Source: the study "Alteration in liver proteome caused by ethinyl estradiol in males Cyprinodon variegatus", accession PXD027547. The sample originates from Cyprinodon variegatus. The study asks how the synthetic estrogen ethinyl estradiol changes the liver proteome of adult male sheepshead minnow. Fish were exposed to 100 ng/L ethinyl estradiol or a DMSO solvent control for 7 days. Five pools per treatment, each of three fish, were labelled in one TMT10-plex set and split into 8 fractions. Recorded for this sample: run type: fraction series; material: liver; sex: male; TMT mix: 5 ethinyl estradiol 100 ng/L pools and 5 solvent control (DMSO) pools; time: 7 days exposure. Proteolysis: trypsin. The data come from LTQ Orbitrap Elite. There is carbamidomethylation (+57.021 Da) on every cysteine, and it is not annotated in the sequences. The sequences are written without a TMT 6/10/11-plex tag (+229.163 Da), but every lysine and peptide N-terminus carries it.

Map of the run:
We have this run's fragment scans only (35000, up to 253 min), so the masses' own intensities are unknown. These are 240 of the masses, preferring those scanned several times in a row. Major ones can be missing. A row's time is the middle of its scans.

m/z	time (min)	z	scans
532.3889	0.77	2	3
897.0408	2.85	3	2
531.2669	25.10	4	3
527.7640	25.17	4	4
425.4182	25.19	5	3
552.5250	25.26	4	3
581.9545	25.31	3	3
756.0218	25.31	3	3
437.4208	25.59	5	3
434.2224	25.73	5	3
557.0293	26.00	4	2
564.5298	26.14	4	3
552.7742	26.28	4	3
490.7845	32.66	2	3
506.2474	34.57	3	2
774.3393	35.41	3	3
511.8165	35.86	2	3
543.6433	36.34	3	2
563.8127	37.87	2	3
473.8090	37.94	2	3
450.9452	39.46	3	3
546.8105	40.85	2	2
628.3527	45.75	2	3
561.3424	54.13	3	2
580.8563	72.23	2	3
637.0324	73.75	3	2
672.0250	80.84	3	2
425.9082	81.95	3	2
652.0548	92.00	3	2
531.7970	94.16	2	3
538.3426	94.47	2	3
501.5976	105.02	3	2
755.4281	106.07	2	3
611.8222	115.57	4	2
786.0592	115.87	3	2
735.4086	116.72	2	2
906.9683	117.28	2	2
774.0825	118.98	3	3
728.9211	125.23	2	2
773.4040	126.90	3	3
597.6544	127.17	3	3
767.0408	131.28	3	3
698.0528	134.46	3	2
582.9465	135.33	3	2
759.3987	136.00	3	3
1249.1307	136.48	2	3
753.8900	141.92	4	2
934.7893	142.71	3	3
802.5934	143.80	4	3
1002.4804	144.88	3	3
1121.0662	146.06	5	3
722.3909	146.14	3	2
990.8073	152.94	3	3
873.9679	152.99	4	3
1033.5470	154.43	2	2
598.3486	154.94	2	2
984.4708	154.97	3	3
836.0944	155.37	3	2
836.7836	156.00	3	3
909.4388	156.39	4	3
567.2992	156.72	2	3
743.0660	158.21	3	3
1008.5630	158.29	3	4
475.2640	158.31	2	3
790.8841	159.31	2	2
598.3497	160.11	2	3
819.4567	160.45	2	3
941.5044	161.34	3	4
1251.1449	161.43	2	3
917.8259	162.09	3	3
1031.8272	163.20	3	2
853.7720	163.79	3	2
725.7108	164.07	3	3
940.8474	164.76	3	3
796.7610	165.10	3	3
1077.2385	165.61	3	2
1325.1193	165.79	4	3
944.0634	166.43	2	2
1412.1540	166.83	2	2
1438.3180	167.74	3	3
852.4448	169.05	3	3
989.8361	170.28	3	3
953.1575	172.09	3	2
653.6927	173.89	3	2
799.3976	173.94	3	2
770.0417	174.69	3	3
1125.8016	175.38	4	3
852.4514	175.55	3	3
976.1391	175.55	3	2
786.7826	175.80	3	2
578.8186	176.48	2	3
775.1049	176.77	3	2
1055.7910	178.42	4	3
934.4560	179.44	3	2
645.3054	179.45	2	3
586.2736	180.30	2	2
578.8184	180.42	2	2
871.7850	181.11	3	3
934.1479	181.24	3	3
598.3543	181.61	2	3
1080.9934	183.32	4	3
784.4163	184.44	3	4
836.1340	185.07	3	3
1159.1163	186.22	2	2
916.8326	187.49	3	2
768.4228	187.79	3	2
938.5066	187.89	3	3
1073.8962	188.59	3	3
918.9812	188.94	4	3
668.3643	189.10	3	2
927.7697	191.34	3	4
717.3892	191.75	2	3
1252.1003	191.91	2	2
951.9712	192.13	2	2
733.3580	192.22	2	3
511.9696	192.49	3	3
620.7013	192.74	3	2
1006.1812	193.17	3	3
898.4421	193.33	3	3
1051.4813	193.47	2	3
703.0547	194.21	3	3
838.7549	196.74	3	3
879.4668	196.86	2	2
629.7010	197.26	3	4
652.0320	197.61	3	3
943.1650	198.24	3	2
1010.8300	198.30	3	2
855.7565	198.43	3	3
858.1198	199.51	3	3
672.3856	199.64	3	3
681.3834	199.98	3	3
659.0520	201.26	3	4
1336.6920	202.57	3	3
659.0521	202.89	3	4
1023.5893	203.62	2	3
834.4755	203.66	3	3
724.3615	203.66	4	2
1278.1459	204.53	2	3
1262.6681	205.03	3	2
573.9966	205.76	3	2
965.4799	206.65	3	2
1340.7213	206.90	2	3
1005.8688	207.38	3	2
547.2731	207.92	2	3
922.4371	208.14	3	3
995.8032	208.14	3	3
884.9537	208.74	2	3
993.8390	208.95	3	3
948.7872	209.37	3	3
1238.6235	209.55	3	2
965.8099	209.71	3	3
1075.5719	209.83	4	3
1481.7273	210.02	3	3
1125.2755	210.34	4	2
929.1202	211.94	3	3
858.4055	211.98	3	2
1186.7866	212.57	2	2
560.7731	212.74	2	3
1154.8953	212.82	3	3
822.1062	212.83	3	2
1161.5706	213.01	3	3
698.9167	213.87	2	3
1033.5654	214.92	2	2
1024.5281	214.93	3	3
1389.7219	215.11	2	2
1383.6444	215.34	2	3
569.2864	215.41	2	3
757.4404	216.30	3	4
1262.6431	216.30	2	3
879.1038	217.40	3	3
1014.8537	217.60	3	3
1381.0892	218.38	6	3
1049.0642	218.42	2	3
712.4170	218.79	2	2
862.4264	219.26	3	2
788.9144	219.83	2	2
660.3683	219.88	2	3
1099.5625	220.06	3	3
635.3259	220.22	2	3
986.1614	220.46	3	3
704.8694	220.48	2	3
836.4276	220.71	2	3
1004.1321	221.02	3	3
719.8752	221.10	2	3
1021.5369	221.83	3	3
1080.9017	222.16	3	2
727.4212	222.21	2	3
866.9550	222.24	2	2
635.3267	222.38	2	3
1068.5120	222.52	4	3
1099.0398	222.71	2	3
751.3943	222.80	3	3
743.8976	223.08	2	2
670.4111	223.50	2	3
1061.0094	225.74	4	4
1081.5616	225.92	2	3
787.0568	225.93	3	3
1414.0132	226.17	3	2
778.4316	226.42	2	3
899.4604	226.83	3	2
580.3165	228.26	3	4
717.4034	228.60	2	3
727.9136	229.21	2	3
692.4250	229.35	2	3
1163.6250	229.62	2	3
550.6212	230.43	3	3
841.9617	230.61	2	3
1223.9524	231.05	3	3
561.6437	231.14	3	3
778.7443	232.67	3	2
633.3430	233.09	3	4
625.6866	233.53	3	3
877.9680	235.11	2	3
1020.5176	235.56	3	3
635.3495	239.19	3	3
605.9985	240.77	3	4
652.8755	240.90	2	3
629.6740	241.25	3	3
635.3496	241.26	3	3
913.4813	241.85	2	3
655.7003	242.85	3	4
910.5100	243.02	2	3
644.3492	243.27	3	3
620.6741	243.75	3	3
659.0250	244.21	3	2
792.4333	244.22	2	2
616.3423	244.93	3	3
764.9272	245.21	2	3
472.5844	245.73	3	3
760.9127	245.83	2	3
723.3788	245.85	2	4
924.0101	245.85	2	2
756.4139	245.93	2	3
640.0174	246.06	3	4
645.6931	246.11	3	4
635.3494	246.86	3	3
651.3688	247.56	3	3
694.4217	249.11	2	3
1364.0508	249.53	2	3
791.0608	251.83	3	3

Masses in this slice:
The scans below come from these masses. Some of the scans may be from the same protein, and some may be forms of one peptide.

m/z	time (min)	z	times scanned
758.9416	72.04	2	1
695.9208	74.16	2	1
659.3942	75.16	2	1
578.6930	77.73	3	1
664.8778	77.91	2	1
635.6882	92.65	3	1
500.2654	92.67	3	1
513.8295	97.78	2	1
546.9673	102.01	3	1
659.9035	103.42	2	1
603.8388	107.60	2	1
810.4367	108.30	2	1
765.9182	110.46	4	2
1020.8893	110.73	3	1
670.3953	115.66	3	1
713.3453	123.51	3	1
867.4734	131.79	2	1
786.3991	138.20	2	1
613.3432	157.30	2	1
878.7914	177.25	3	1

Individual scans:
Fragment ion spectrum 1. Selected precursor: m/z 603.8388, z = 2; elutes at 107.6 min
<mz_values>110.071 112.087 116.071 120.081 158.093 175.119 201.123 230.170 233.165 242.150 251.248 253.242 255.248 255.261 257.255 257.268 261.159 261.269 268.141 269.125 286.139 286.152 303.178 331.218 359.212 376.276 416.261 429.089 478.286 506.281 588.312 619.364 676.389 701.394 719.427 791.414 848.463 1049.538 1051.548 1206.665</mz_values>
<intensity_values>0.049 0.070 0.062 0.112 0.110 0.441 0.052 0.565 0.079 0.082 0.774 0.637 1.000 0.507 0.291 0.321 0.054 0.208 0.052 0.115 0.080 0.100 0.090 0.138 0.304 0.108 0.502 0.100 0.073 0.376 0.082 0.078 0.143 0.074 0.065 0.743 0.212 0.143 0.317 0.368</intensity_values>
Best candidate: EFLGDLQR - secure
From: Septin (A0A3Q2FIB7)
Peaks accounted for: 791.41 b5; 230.17 cleaved tag; 416.26 y3; 175.12 y1; 506.28 b2; 1206.67 precursor; 359.21 b1; 848.46 y7; 676.39 b4; 331.22 a1; 120.08 immonium F; 158.09 y1-NH3; 286.15 y2-NH3; 303.18 y2; 588.31 y5; 286.14 LGD internal; 619.36 b3; 701.39 y6; 478.29 a2; 112.09 immonium R-NH3

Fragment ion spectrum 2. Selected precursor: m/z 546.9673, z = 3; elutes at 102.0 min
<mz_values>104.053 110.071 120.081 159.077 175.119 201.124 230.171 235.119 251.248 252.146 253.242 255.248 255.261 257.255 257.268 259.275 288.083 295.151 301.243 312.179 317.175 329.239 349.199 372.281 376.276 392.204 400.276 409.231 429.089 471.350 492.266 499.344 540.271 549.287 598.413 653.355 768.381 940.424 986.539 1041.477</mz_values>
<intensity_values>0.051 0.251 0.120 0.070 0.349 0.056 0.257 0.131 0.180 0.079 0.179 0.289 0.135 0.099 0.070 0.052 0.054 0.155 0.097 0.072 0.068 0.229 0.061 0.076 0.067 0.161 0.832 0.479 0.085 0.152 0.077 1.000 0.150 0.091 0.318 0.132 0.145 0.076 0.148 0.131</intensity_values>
Best candidate: VAVVTGDDLMPHR - secure
From: Si:ch73-132f6.5 (A0A3Q2DGP9)
Peaks accounted for: 499.34 b3; 400.28 b2; 409.23 y3; 175.12 y1; 598.41 b4; 230.17 cleaved tag; 110.07 immonium H; 329.24 b1; 392.20 y3-NH3; 295.15 y2-NH3; 471.35 a3; 540.27 y4; 986.54 b8; 768.38 y6; 653.36 y5; 1041.48 y9; 235.12 PH internal; 301.24 a1; 372.28 a2; 940.42 y8; 312.18 y2; 159.08 TG internal; 201.12 VT internal; 288.08 GDD internal; 104.05 immonium M

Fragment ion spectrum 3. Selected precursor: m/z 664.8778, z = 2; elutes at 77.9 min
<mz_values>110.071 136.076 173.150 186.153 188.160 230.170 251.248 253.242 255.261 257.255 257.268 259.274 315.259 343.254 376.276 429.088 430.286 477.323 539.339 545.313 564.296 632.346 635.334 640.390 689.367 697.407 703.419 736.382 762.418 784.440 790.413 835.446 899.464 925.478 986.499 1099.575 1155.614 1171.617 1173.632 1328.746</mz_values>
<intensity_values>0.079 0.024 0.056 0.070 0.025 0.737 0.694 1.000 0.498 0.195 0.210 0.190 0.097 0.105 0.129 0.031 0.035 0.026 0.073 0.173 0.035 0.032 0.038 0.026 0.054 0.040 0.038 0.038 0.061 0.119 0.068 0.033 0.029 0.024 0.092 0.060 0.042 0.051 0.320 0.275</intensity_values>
Best candidate: LSDSGTYK - secure
From: Basement membrane-specific heparan sulfate proteoglycan core protein-like (A0A3Q2DKG6)
Peaks accounted for: 230.17 cleaved tag; 1328.75 precursor; 545.31 b3; 376.28 y1; 784.44 y5; 343.25 b1; 315.26 a1; 986.50 y7; 539.34 y2; 790.41 b6; 762.42 a6; 689.37 b5; 697.41 y4; 430.29 b2; 632.35 b4; 899.46 y6; 640.39 y3; 136.08 immonium Y

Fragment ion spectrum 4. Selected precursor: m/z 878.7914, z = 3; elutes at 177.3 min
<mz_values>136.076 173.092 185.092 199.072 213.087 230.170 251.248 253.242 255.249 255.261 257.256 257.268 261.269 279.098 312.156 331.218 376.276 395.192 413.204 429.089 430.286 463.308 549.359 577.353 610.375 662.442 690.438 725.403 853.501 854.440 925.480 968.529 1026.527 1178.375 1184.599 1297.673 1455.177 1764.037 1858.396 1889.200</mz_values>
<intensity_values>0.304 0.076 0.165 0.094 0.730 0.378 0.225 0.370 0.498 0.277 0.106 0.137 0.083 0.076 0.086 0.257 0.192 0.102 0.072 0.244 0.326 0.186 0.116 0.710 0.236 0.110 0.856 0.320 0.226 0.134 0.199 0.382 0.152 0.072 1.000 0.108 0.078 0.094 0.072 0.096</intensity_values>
Best candidate: TVFLYDTDLPDVTAEDFSK - secure
From: Ketohexokinase (A0A3Q2CV54)
Peaks accounted for: 1184.60 b8; 690.44 b4; 213.09 PD internal; 577.35 b3; 968.53 b6; 230.17 cleaved tag; 430.29 b2; 725.40 y4; 136.08 immonium Y; 331.22 b1; 610.38 y3; 853.50 b5; 925.48 y6; 376.28 y1; 463.31 y2; 185.09 PD-CO internal; 1026.53 y7; 854.44 y5; 549.36 a3; 662.44 a4; 312.16 PDV internal; 173.09 TA internal; 279.10 YD internal; 413.20 PDVT internal

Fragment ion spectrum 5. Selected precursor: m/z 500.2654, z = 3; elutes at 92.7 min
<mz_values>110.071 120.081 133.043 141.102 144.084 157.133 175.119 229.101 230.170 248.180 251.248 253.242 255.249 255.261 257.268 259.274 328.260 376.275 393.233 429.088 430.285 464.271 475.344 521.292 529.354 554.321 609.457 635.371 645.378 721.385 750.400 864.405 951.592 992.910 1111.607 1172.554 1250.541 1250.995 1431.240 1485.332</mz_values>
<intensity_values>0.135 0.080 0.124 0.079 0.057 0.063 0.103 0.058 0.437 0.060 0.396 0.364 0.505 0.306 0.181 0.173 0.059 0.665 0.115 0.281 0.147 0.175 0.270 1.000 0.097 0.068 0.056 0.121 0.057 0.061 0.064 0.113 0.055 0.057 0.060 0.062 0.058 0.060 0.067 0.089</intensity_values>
Best candidate: YAGPMDCVK - secure
From: Mitochondrial carnitine/acylcarnitine carrier protein (A0A3Q2CPA1)
Peaks accounted for: 521.29 b3; 376.28 y1; 230.17 cleaved tag; 475.34 y2; 464.27 b2; 133.04 immonium C(cam); 635.37 y3; 393.23 b1; 864.41 b6; 750.40 y4

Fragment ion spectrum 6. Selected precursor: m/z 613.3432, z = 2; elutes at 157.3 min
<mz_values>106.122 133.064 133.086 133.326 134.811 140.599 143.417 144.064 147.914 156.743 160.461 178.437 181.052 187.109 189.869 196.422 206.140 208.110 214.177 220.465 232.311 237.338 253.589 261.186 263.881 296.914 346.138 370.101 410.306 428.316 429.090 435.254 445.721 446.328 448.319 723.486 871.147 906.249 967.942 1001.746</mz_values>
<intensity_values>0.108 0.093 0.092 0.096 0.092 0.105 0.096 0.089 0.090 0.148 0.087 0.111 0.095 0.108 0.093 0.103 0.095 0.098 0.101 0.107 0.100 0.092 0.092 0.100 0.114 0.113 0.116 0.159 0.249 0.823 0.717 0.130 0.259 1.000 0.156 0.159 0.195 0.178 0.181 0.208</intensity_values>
Best candidate: none found

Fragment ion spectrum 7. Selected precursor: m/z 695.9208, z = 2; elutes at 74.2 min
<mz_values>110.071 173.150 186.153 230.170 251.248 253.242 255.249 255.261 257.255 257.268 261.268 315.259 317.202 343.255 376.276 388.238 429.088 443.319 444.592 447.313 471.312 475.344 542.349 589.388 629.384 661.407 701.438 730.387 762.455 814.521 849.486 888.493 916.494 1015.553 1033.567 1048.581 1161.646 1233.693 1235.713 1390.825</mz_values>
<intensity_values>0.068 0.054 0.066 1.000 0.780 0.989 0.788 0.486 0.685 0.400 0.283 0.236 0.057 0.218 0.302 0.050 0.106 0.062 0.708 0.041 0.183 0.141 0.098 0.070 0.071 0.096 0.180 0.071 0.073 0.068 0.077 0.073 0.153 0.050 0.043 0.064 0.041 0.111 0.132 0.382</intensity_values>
Best candidate: IQASTGEVK - secure
From: Mitochondrial carnitine/acylcarnitine carrier protein (A0A3Q2CPA1)
Peaks accounted for: 230.17 cleaved tag; 1390.83 precursor; 376.28 y1; 315.26 a1; 343.26 b1; 471.31 b2; 916.49 b7; 475.34 y2; 542.35 b3; 661.41 y4; 849.49 y6; 762.46 y5; 888.49 a7; 629.38 b4; 1048.58 y8; 443.32 a2; 1015.55 b8

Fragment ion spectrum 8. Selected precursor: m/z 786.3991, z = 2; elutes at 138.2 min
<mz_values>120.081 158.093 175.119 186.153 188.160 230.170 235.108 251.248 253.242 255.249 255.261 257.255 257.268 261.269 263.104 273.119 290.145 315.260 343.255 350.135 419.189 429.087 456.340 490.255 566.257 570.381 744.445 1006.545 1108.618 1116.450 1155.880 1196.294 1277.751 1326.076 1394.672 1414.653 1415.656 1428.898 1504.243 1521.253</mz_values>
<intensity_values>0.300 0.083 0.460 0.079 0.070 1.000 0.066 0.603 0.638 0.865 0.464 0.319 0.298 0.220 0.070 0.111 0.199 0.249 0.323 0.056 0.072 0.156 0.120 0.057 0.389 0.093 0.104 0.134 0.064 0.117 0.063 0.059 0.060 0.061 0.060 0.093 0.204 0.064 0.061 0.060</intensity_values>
Best candidate: LLNSSFDFEDR - secure
From: SRP receptor subunit alpha (A0A3Q2DDF1)
Peaks accounted for: 230.17 cleaved tag; 175.12 y1; 566.26 y4; 343.26 b1; 120.08 immonium F; 315.26 a1; 290.15 y2; 1006.55 b7; 456.34 b2; 1116.45 y9; 273.12 y2-NH3; 744.45 b5; 570.38 b3; 158.09 y1-NH3; 419.19 y3; 350.14 SFD internal

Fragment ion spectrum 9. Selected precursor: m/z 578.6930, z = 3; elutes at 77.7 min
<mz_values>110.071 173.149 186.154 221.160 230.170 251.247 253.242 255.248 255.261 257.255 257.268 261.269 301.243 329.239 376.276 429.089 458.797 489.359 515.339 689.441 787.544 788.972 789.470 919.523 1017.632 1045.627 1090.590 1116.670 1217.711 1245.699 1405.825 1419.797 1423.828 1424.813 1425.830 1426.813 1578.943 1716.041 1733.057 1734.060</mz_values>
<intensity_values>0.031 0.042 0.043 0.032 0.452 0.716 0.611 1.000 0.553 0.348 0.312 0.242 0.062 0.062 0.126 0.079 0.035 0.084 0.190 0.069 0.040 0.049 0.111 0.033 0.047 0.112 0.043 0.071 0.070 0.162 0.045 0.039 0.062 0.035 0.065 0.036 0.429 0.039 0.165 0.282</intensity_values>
Best candidate: VKETEAELK - probable
From: Septin (A0A3Q2FIB7)
Peaks accounted for: 230.17 cleaved tag; 1734.06 precursor; 1245.70 b7; 376.28 y1; 1045.63 b5; 489.36 y2; 1116.67 b6; 1217.71 a7; 689.44 y4; 329.24 b1; 301.24 a1; 1017.63 a5; 1405.83 y8; 787.54 a3; 458.80 b4(2+); 919.52 y6

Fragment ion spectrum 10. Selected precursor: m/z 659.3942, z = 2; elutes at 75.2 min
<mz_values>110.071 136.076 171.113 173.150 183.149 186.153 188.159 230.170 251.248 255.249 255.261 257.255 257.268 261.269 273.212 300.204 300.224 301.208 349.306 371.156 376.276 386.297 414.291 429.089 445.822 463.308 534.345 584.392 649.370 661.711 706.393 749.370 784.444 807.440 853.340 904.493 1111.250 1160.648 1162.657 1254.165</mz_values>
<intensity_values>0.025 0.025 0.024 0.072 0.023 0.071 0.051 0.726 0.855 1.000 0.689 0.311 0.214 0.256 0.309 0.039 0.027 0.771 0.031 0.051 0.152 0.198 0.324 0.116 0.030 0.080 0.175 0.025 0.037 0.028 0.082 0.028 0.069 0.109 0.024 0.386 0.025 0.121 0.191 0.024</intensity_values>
Best candidate: ALPTGDASK - secure
From: Calponin-homology (CH) domain-containing protein (A0A3Q2E459)
Peaks accounted for: 301.21 b1; 230.17 cleaved tag; 904.49 y7; 414.29 b2; 273.21 a1; 386.30 a2; 534.35 y3; 376.28 y1; 807.44 y6; 706.39 y5; 463.31 y2; 784.44 b6; 371.16 PTGD internal; 649.37 y4

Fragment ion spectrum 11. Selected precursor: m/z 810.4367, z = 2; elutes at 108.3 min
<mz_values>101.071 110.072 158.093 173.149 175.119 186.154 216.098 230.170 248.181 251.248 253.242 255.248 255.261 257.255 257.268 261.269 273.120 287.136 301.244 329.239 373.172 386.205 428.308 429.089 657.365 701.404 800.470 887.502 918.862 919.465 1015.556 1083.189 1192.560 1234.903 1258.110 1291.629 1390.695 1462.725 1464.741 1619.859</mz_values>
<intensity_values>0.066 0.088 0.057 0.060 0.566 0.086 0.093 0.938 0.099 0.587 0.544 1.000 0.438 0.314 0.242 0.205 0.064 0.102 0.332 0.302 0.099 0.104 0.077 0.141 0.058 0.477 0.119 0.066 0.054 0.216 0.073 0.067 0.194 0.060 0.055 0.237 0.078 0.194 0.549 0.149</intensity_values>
Best candidate: VVGTDVSQAMIDR - secure
From: Si:ch211-93g23.2 (A0A3Q2GIB9)
Peaks accounted for: 230.17 cleaved tag; 175.12 y1; 701.40 b5; 301.24 a1; 329.24 b1; 1291.63 y12; 919.47 y8; 1192.56 y11; 1619.86 precursor; 800.47 b6; 386.21 y3-NH3; 287.14 SQA internal; 373.17 VGTD internal; 428.31 b2; 1015.56 b8; 101.07 immonium Q; 887.50 b7; 273.12 y2-NH3; 158.09 y1-NH3

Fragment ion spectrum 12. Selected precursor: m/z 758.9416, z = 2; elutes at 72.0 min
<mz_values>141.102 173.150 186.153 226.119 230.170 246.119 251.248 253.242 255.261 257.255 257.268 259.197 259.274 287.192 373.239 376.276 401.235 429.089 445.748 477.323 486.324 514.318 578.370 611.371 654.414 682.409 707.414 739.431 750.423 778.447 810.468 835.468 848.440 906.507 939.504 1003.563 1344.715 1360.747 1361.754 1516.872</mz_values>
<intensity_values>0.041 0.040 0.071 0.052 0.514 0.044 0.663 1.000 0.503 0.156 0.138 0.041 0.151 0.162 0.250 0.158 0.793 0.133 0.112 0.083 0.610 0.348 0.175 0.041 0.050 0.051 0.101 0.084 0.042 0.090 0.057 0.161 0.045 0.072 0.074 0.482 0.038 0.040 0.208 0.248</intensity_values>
Best candidate: GNLPAGAETTK - secure
From: Basement membrane-specific heparan sulfate proteoglycan core protein-like (A0A3Q2DKG6)
Peaks accounted for: 401.24 b2; 486.32 a3; 230.17 cleaved tag; 1003.56 y8; 514.32 b3; 373.24 a2; 1516.87 precursor; 578.37 y3; 287.19 b1; 835.47 y6; 376.28 y1; 707.41 y4; 778.45 y5; 739.43 b6; 477.32 y2; 939.50 b8; 906.51 y7; 810.47 b7; 226.12 PAG internal; 682.41 b5; 654.41 a5; 750.42 precursor-NH3(2+); 611.37 b4; 259.20 a1

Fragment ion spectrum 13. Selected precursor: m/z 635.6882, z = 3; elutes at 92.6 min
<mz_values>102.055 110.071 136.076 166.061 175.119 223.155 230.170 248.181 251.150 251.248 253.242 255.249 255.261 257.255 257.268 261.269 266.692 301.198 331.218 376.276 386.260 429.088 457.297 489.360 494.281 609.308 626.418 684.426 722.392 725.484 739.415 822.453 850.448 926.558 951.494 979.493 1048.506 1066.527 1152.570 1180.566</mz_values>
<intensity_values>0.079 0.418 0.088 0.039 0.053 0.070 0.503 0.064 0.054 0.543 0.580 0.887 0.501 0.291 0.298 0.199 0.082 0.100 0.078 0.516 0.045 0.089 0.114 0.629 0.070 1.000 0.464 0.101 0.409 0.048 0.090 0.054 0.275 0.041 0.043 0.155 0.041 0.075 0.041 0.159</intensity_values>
Best candidate: TYDLQESNVHLK - secure
From: Septin (A0A3Q2FIB7)
Peaks accounted for: 609.31 b3; 489.36 y2; 376.28 y1; 230.17 cleaved tag; 626.42 y3; 110.07 immonium H; 722.39 b4; 850.45 b5; 1180.57 b8; 979.49 b6; 136.08 immonium Y; 102.06 immonium E; 331.22 b1; 1066.53 b7; 494.28 b2; 223.16 HL-CO internal; 251.15 HL internal; 822.45 a5; 725.48 y4; 951.49 a6; 926.56 y6; 1048.51 b7-H2O; 1152.57 a8

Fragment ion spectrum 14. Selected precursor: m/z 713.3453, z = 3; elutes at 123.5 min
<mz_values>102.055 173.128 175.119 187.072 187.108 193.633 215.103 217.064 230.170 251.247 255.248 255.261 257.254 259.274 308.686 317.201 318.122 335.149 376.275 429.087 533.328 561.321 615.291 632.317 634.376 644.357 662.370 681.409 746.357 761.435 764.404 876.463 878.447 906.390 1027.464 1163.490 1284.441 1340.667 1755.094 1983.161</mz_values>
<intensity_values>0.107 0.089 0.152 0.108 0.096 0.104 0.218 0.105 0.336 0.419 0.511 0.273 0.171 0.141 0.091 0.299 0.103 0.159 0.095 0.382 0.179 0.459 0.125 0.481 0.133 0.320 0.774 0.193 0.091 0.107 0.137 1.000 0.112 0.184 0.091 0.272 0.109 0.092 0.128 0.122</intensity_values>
Best candidate: SPFTVDVGEACNPSLCR - secure
From: Calponin-homology (CH) domain-containing protein (A0A3Q2E459)
Peaks accounted for: 876.46 b6; 662.37 b4; 632.32 y5; 561.32 b3; 230.17 cleaved tag; 644.36 b4-H2O; 317.20 b1; 1163.49 y10; 215.10 VD internal; 906.39 y7; 533.33 a3; 335.15 y2; 175.12 y1; 634.38 a4; 615.29 y5-NH3; 187.07 GE internal; 102.06 immonium E; 761.44 b5; 318.12 y2-NH3; 187.11 VD-CO internal; 746.36 y6

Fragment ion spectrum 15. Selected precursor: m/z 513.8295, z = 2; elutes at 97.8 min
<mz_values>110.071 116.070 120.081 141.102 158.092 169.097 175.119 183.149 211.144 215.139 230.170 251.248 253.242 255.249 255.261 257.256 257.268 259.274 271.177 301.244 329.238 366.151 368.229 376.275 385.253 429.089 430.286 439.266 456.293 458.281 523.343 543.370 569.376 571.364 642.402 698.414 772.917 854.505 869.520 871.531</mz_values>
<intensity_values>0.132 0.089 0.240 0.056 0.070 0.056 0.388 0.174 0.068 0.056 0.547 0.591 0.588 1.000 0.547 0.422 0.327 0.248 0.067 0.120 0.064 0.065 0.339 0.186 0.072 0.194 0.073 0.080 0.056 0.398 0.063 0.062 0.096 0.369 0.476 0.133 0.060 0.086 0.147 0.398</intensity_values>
Best candidate: VELAPLR - secure
From: PRA1 family protein (A0A3Q2G377)
Peaks accounted for: 230.17 cleaved tag; 642.40 b4; 458.28 b2; 175.12 y1; 571.36 b3; 368.23 y3-NH3; 698.41 y6; 301.24 a1; 569.38 y5; 439.27 y4-NH3; 430.29 a2; 385.25 y3; 158.09 y1-NH3; 271.18 y2-NH3; 329.24 b1; 543.37 a3; 456.29 y4

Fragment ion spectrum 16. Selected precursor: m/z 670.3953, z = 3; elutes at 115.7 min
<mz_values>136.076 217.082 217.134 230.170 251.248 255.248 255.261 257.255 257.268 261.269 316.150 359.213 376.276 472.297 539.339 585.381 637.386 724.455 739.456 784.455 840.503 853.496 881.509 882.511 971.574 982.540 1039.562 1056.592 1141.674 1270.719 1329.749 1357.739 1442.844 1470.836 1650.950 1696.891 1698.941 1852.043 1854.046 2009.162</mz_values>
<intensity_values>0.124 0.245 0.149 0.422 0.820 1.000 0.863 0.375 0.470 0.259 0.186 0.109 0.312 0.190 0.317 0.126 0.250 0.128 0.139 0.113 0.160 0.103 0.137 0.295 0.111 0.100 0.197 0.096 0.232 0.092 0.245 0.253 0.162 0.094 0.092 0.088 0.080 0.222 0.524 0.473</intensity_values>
Best candidate: ELIREEGITSLYK - secure
From: Mitochondrial carnitine/acylcarnitine carrier protein (A0A3Q2CPA1)
Peaks accounted for: 2009.16 precursor; 230.17 cleaved tag; 539.34 y2; 376.28 y1; 1039.56 b7-NH3; 472.30 b2; 1442.84 a11; 840.50 y5; 739.46 y4; 724.46 b4-NH3; 585.38 b3; 136.08 immonium Y; 359.21 b1; 853.50 b5-NH3; 982.54 b6-NH3; 1056.59 b7; 1470.84 b11; 1270.72 b9; 1650.95 y12

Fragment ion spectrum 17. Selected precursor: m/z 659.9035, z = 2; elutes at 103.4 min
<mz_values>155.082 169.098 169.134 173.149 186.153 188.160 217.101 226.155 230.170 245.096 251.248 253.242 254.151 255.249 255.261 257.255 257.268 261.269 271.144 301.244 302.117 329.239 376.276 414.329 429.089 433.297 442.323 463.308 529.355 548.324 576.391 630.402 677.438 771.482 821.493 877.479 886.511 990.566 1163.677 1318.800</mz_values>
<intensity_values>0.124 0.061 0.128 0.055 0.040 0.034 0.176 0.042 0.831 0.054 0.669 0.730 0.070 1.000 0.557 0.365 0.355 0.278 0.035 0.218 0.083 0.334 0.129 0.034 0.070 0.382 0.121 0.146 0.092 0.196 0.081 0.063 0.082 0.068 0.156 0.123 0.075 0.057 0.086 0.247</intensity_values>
Best candidate: VISELN(+0.98)GK - secure
From: Large ribosomal subunit protein P2 (A0A3Q2CU71)
Peaks accounted for: 230.17 cleaved tag; 433.30 y2; 329.24 b1; 1318.80 precursor; 301.24 a1; 548.32 y3; 376.28 y1; 877.48 y6; 442.32 b2; 529.36 b3; 886.51 b6; 771.48 b5; 990.57 y7; 414.33 a2

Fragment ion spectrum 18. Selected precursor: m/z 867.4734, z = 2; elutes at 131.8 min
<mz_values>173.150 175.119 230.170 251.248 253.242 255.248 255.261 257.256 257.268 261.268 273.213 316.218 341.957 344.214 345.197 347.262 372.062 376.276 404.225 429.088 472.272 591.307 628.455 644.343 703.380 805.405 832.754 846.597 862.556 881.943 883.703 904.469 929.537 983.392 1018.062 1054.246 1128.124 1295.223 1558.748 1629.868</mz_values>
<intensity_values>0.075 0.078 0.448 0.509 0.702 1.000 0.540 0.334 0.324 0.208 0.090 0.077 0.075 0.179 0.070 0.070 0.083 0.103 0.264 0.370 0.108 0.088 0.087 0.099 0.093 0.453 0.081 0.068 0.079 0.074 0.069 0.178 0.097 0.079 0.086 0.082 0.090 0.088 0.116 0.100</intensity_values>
Best candidate: NQAFDVVLVDTAGR - probable
From: SRP receptor subunit alpha (A0A3Q2DDF1)
Peaks accounted for: 805.41 b5; 230.17 cleaved tag; 404.23 y4; 344.21 b1; 904.47 b6; 472.27 b2; 929.54 y9; 175.12 y1; 316.22 a1

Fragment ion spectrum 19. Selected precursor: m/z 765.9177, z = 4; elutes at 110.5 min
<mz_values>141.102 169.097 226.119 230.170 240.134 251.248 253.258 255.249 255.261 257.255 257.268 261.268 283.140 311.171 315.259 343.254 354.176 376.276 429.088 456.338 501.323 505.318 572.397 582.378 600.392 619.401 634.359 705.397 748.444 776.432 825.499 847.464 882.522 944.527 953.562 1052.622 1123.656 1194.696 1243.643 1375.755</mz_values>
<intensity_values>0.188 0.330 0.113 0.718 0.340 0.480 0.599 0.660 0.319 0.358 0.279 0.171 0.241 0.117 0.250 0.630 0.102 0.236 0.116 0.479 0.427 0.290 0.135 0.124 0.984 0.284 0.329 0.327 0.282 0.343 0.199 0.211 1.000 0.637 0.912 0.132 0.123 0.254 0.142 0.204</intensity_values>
Best candidate: LASVPAGGAVAAPAAAGGGAAGGGGAPAAAEEK - secure
From: Large ribosomal subunit protein P2 (A0A3Q2CU71)
Peaks accounted for: 882.52 b8; 600.39 b4; 953.56 b9; 230.17 cleaved tag; 944.53 y7; 343.25 b1; 501.32 b3; 776.43 y5; 240.13 AAP internal; 169.10 PA internal; 634.36 y3; 705.40 y4; 505.32 y2; 1194.70 b12; 315.26 a1; 283.14 PAGG internal; 376.28 y1; 847.46 y6; 825.50 b7; 141.10 PA-CO internal; 1243.64 y12; 572.40 a4; 1052.62 b10; 582.38 b4-H2O; 1123.66 b11; 311.17 AAPA internal; 226.12 PAG internal; 354.18 PAGGA internal

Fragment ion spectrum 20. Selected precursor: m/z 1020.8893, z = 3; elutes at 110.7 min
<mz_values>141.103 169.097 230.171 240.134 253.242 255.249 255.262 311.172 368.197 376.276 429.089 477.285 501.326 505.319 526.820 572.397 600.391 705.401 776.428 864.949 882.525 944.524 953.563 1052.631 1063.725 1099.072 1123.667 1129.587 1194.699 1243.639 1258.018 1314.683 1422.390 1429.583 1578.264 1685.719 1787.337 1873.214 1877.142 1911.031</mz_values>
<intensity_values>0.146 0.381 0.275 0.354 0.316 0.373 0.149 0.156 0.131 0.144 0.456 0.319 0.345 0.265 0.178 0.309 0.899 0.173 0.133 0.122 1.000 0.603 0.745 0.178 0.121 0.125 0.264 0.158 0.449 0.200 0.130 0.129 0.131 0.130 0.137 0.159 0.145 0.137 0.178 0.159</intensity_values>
The same neutral mass as scan 19, at another charge and at about the same time. Shared peaks include scan 19's b11, b12, y1, y2, y4, y5, y7 and y12.
Best candidate: LASVPAGGAVAAPAAAGGGAAGGGGAPAAAEEK - probable
From: Large ribosomal subunit protein P2 (A0A3Q2CU71)
Peaks accounted for: 882.53 b8; 600.39 b4; 953.56 b9; 944.52 y7; 1194.70 b12; 169.10 PA internal; 240.13 AAP internal; 501.33 b3; 572.40 a4; 230.17 cleaved tag; 505.32 y2; 1123.67 b11; 1243.64 y12; 1052.63 b10; 705.40 y4; 311.17 AAPA internal; 141.10 PA-CO internal; 376.28 y1; 776.43 y5; 1314.68 y13

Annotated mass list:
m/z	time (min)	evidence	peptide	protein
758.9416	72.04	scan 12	GNLPAGAETTK	Basement membrane-specific heparan sulfate proteoglycan core protein-like (A0A3Q2DKG6)
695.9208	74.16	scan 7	IQASTGEVK	Mitochondrial carnitine/acylcarnitine carrier protein (A0A3Q2CPA1)
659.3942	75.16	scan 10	ALPTGDASK	Calponin-homology (CH) domain-containing protein (A0A3Q2E459)
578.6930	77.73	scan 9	VKETEAELK	Septin (A0A3Q2FIB7)
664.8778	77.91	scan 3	LSDSGTYK	Basement membrane-specific heparan sulfate proteoglycan core protein-like (A0A3Q2DKG6)
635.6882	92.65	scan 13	TYDLQESNVHLK	Septin (A0A3Q2FIB7)
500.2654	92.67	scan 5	YAGPMDCVK	Mitochondrial carnitine/acylcarnitine carrier protein (A0A3Q2CPA1)
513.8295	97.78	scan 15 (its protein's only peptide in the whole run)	VELAPLR	PRA1 family protein (A0A3Q2G377) (rests on one peptide)
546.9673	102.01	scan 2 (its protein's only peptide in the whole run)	VAVVTGDDLMPHR	Si:ch73-132f6.5 (A0A3Q2DGP9) (rests on one peptide)
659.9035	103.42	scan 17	VISELN(+0.98)GK	Large ribosomal subunit protein P2 (A0A3Q2CU71)
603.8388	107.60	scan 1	EFLGDLQR	Septin (A0A3Q2FIB7)
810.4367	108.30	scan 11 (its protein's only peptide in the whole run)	VVGTDVSQAMIDR	Si:ch211-93g23.2 (A0A3Q2GIB9) (rests on one peptide)
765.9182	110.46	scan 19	LASVPAGGAVAAPAAAGGGAAGGGGAPAAAEEK	Large ribosomal subunit protein P2 (A0A3Q2CU71)
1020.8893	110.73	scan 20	LASVPAGGAVAAPAAAGGGAAGGGGAPAAAEEK	Large ribosomal subunit protein P2 (A0A3Q2CU71)
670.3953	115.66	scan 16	ELIREEGITSLYK	Mitochondrial carnitine/acylcarnitine carrier protein (A0A3Q2CPA1)
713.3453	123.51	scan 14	SPFTVDVGEACNPSLCR	Calponin-homology (CH) domain-containing protein (A0A3Q2E459)
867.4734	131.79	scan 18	NQAFDVVLVDTAGR	SRP receptor subunit alpha (A0A3Q2DDF1)
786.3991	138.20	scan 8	LLNSSFDFEDR	SRP receptor subunit alpha (A0A3Q2DDF1)
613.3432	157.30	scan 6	no label	-
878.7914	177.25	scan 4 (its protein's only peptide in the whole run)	TVFLYDTDLPDVTAEDFSK	Ketohexokinase (A0A3Q2CV54) (rests on one peptide)

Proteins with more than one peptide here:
- Scans 1, 9 and 13: 3 peptides of Septin (A0A3Q2FIB7). These scans cover residues 85-96, 330-337 and 350-358 of its 420 residues.
- Scans 3 and 12: 2 peptides of Basement membrane-specific heparan sulfate proteoglycan core protein-like (A0A3Q2DKG6). These scans cover residues 332-342 and 353-360 of its 380 residues.
- Scans 5, 7 and 16: 3 peptides of Mitochondrial carnitine/acylcarnitine carrier protein (A0A3Q2CPA1). These scans cover residues 140-157 and 255-267 of its 301 residues.
- Scans 8 and 18: 2 peptides of SRP receptor subunit alpha (A0A3Q2DDF1). These scans cover residues 108-118 and 520-533 of its 647 residues.
- Scans 10 and 14: 2 peptides of Calponin-homology (CH) domain-containing protein (A0A3Q2E459). These scans cover residues 299-315 and 1169-1177 of its 1686 residues.
- Scans 17, 19 and 20: 2 peptides of Large ribosomal subunit protein P2 (A0A3Q2CU71). These scans cover residues 42-49 and 62-94 of its 115 residues.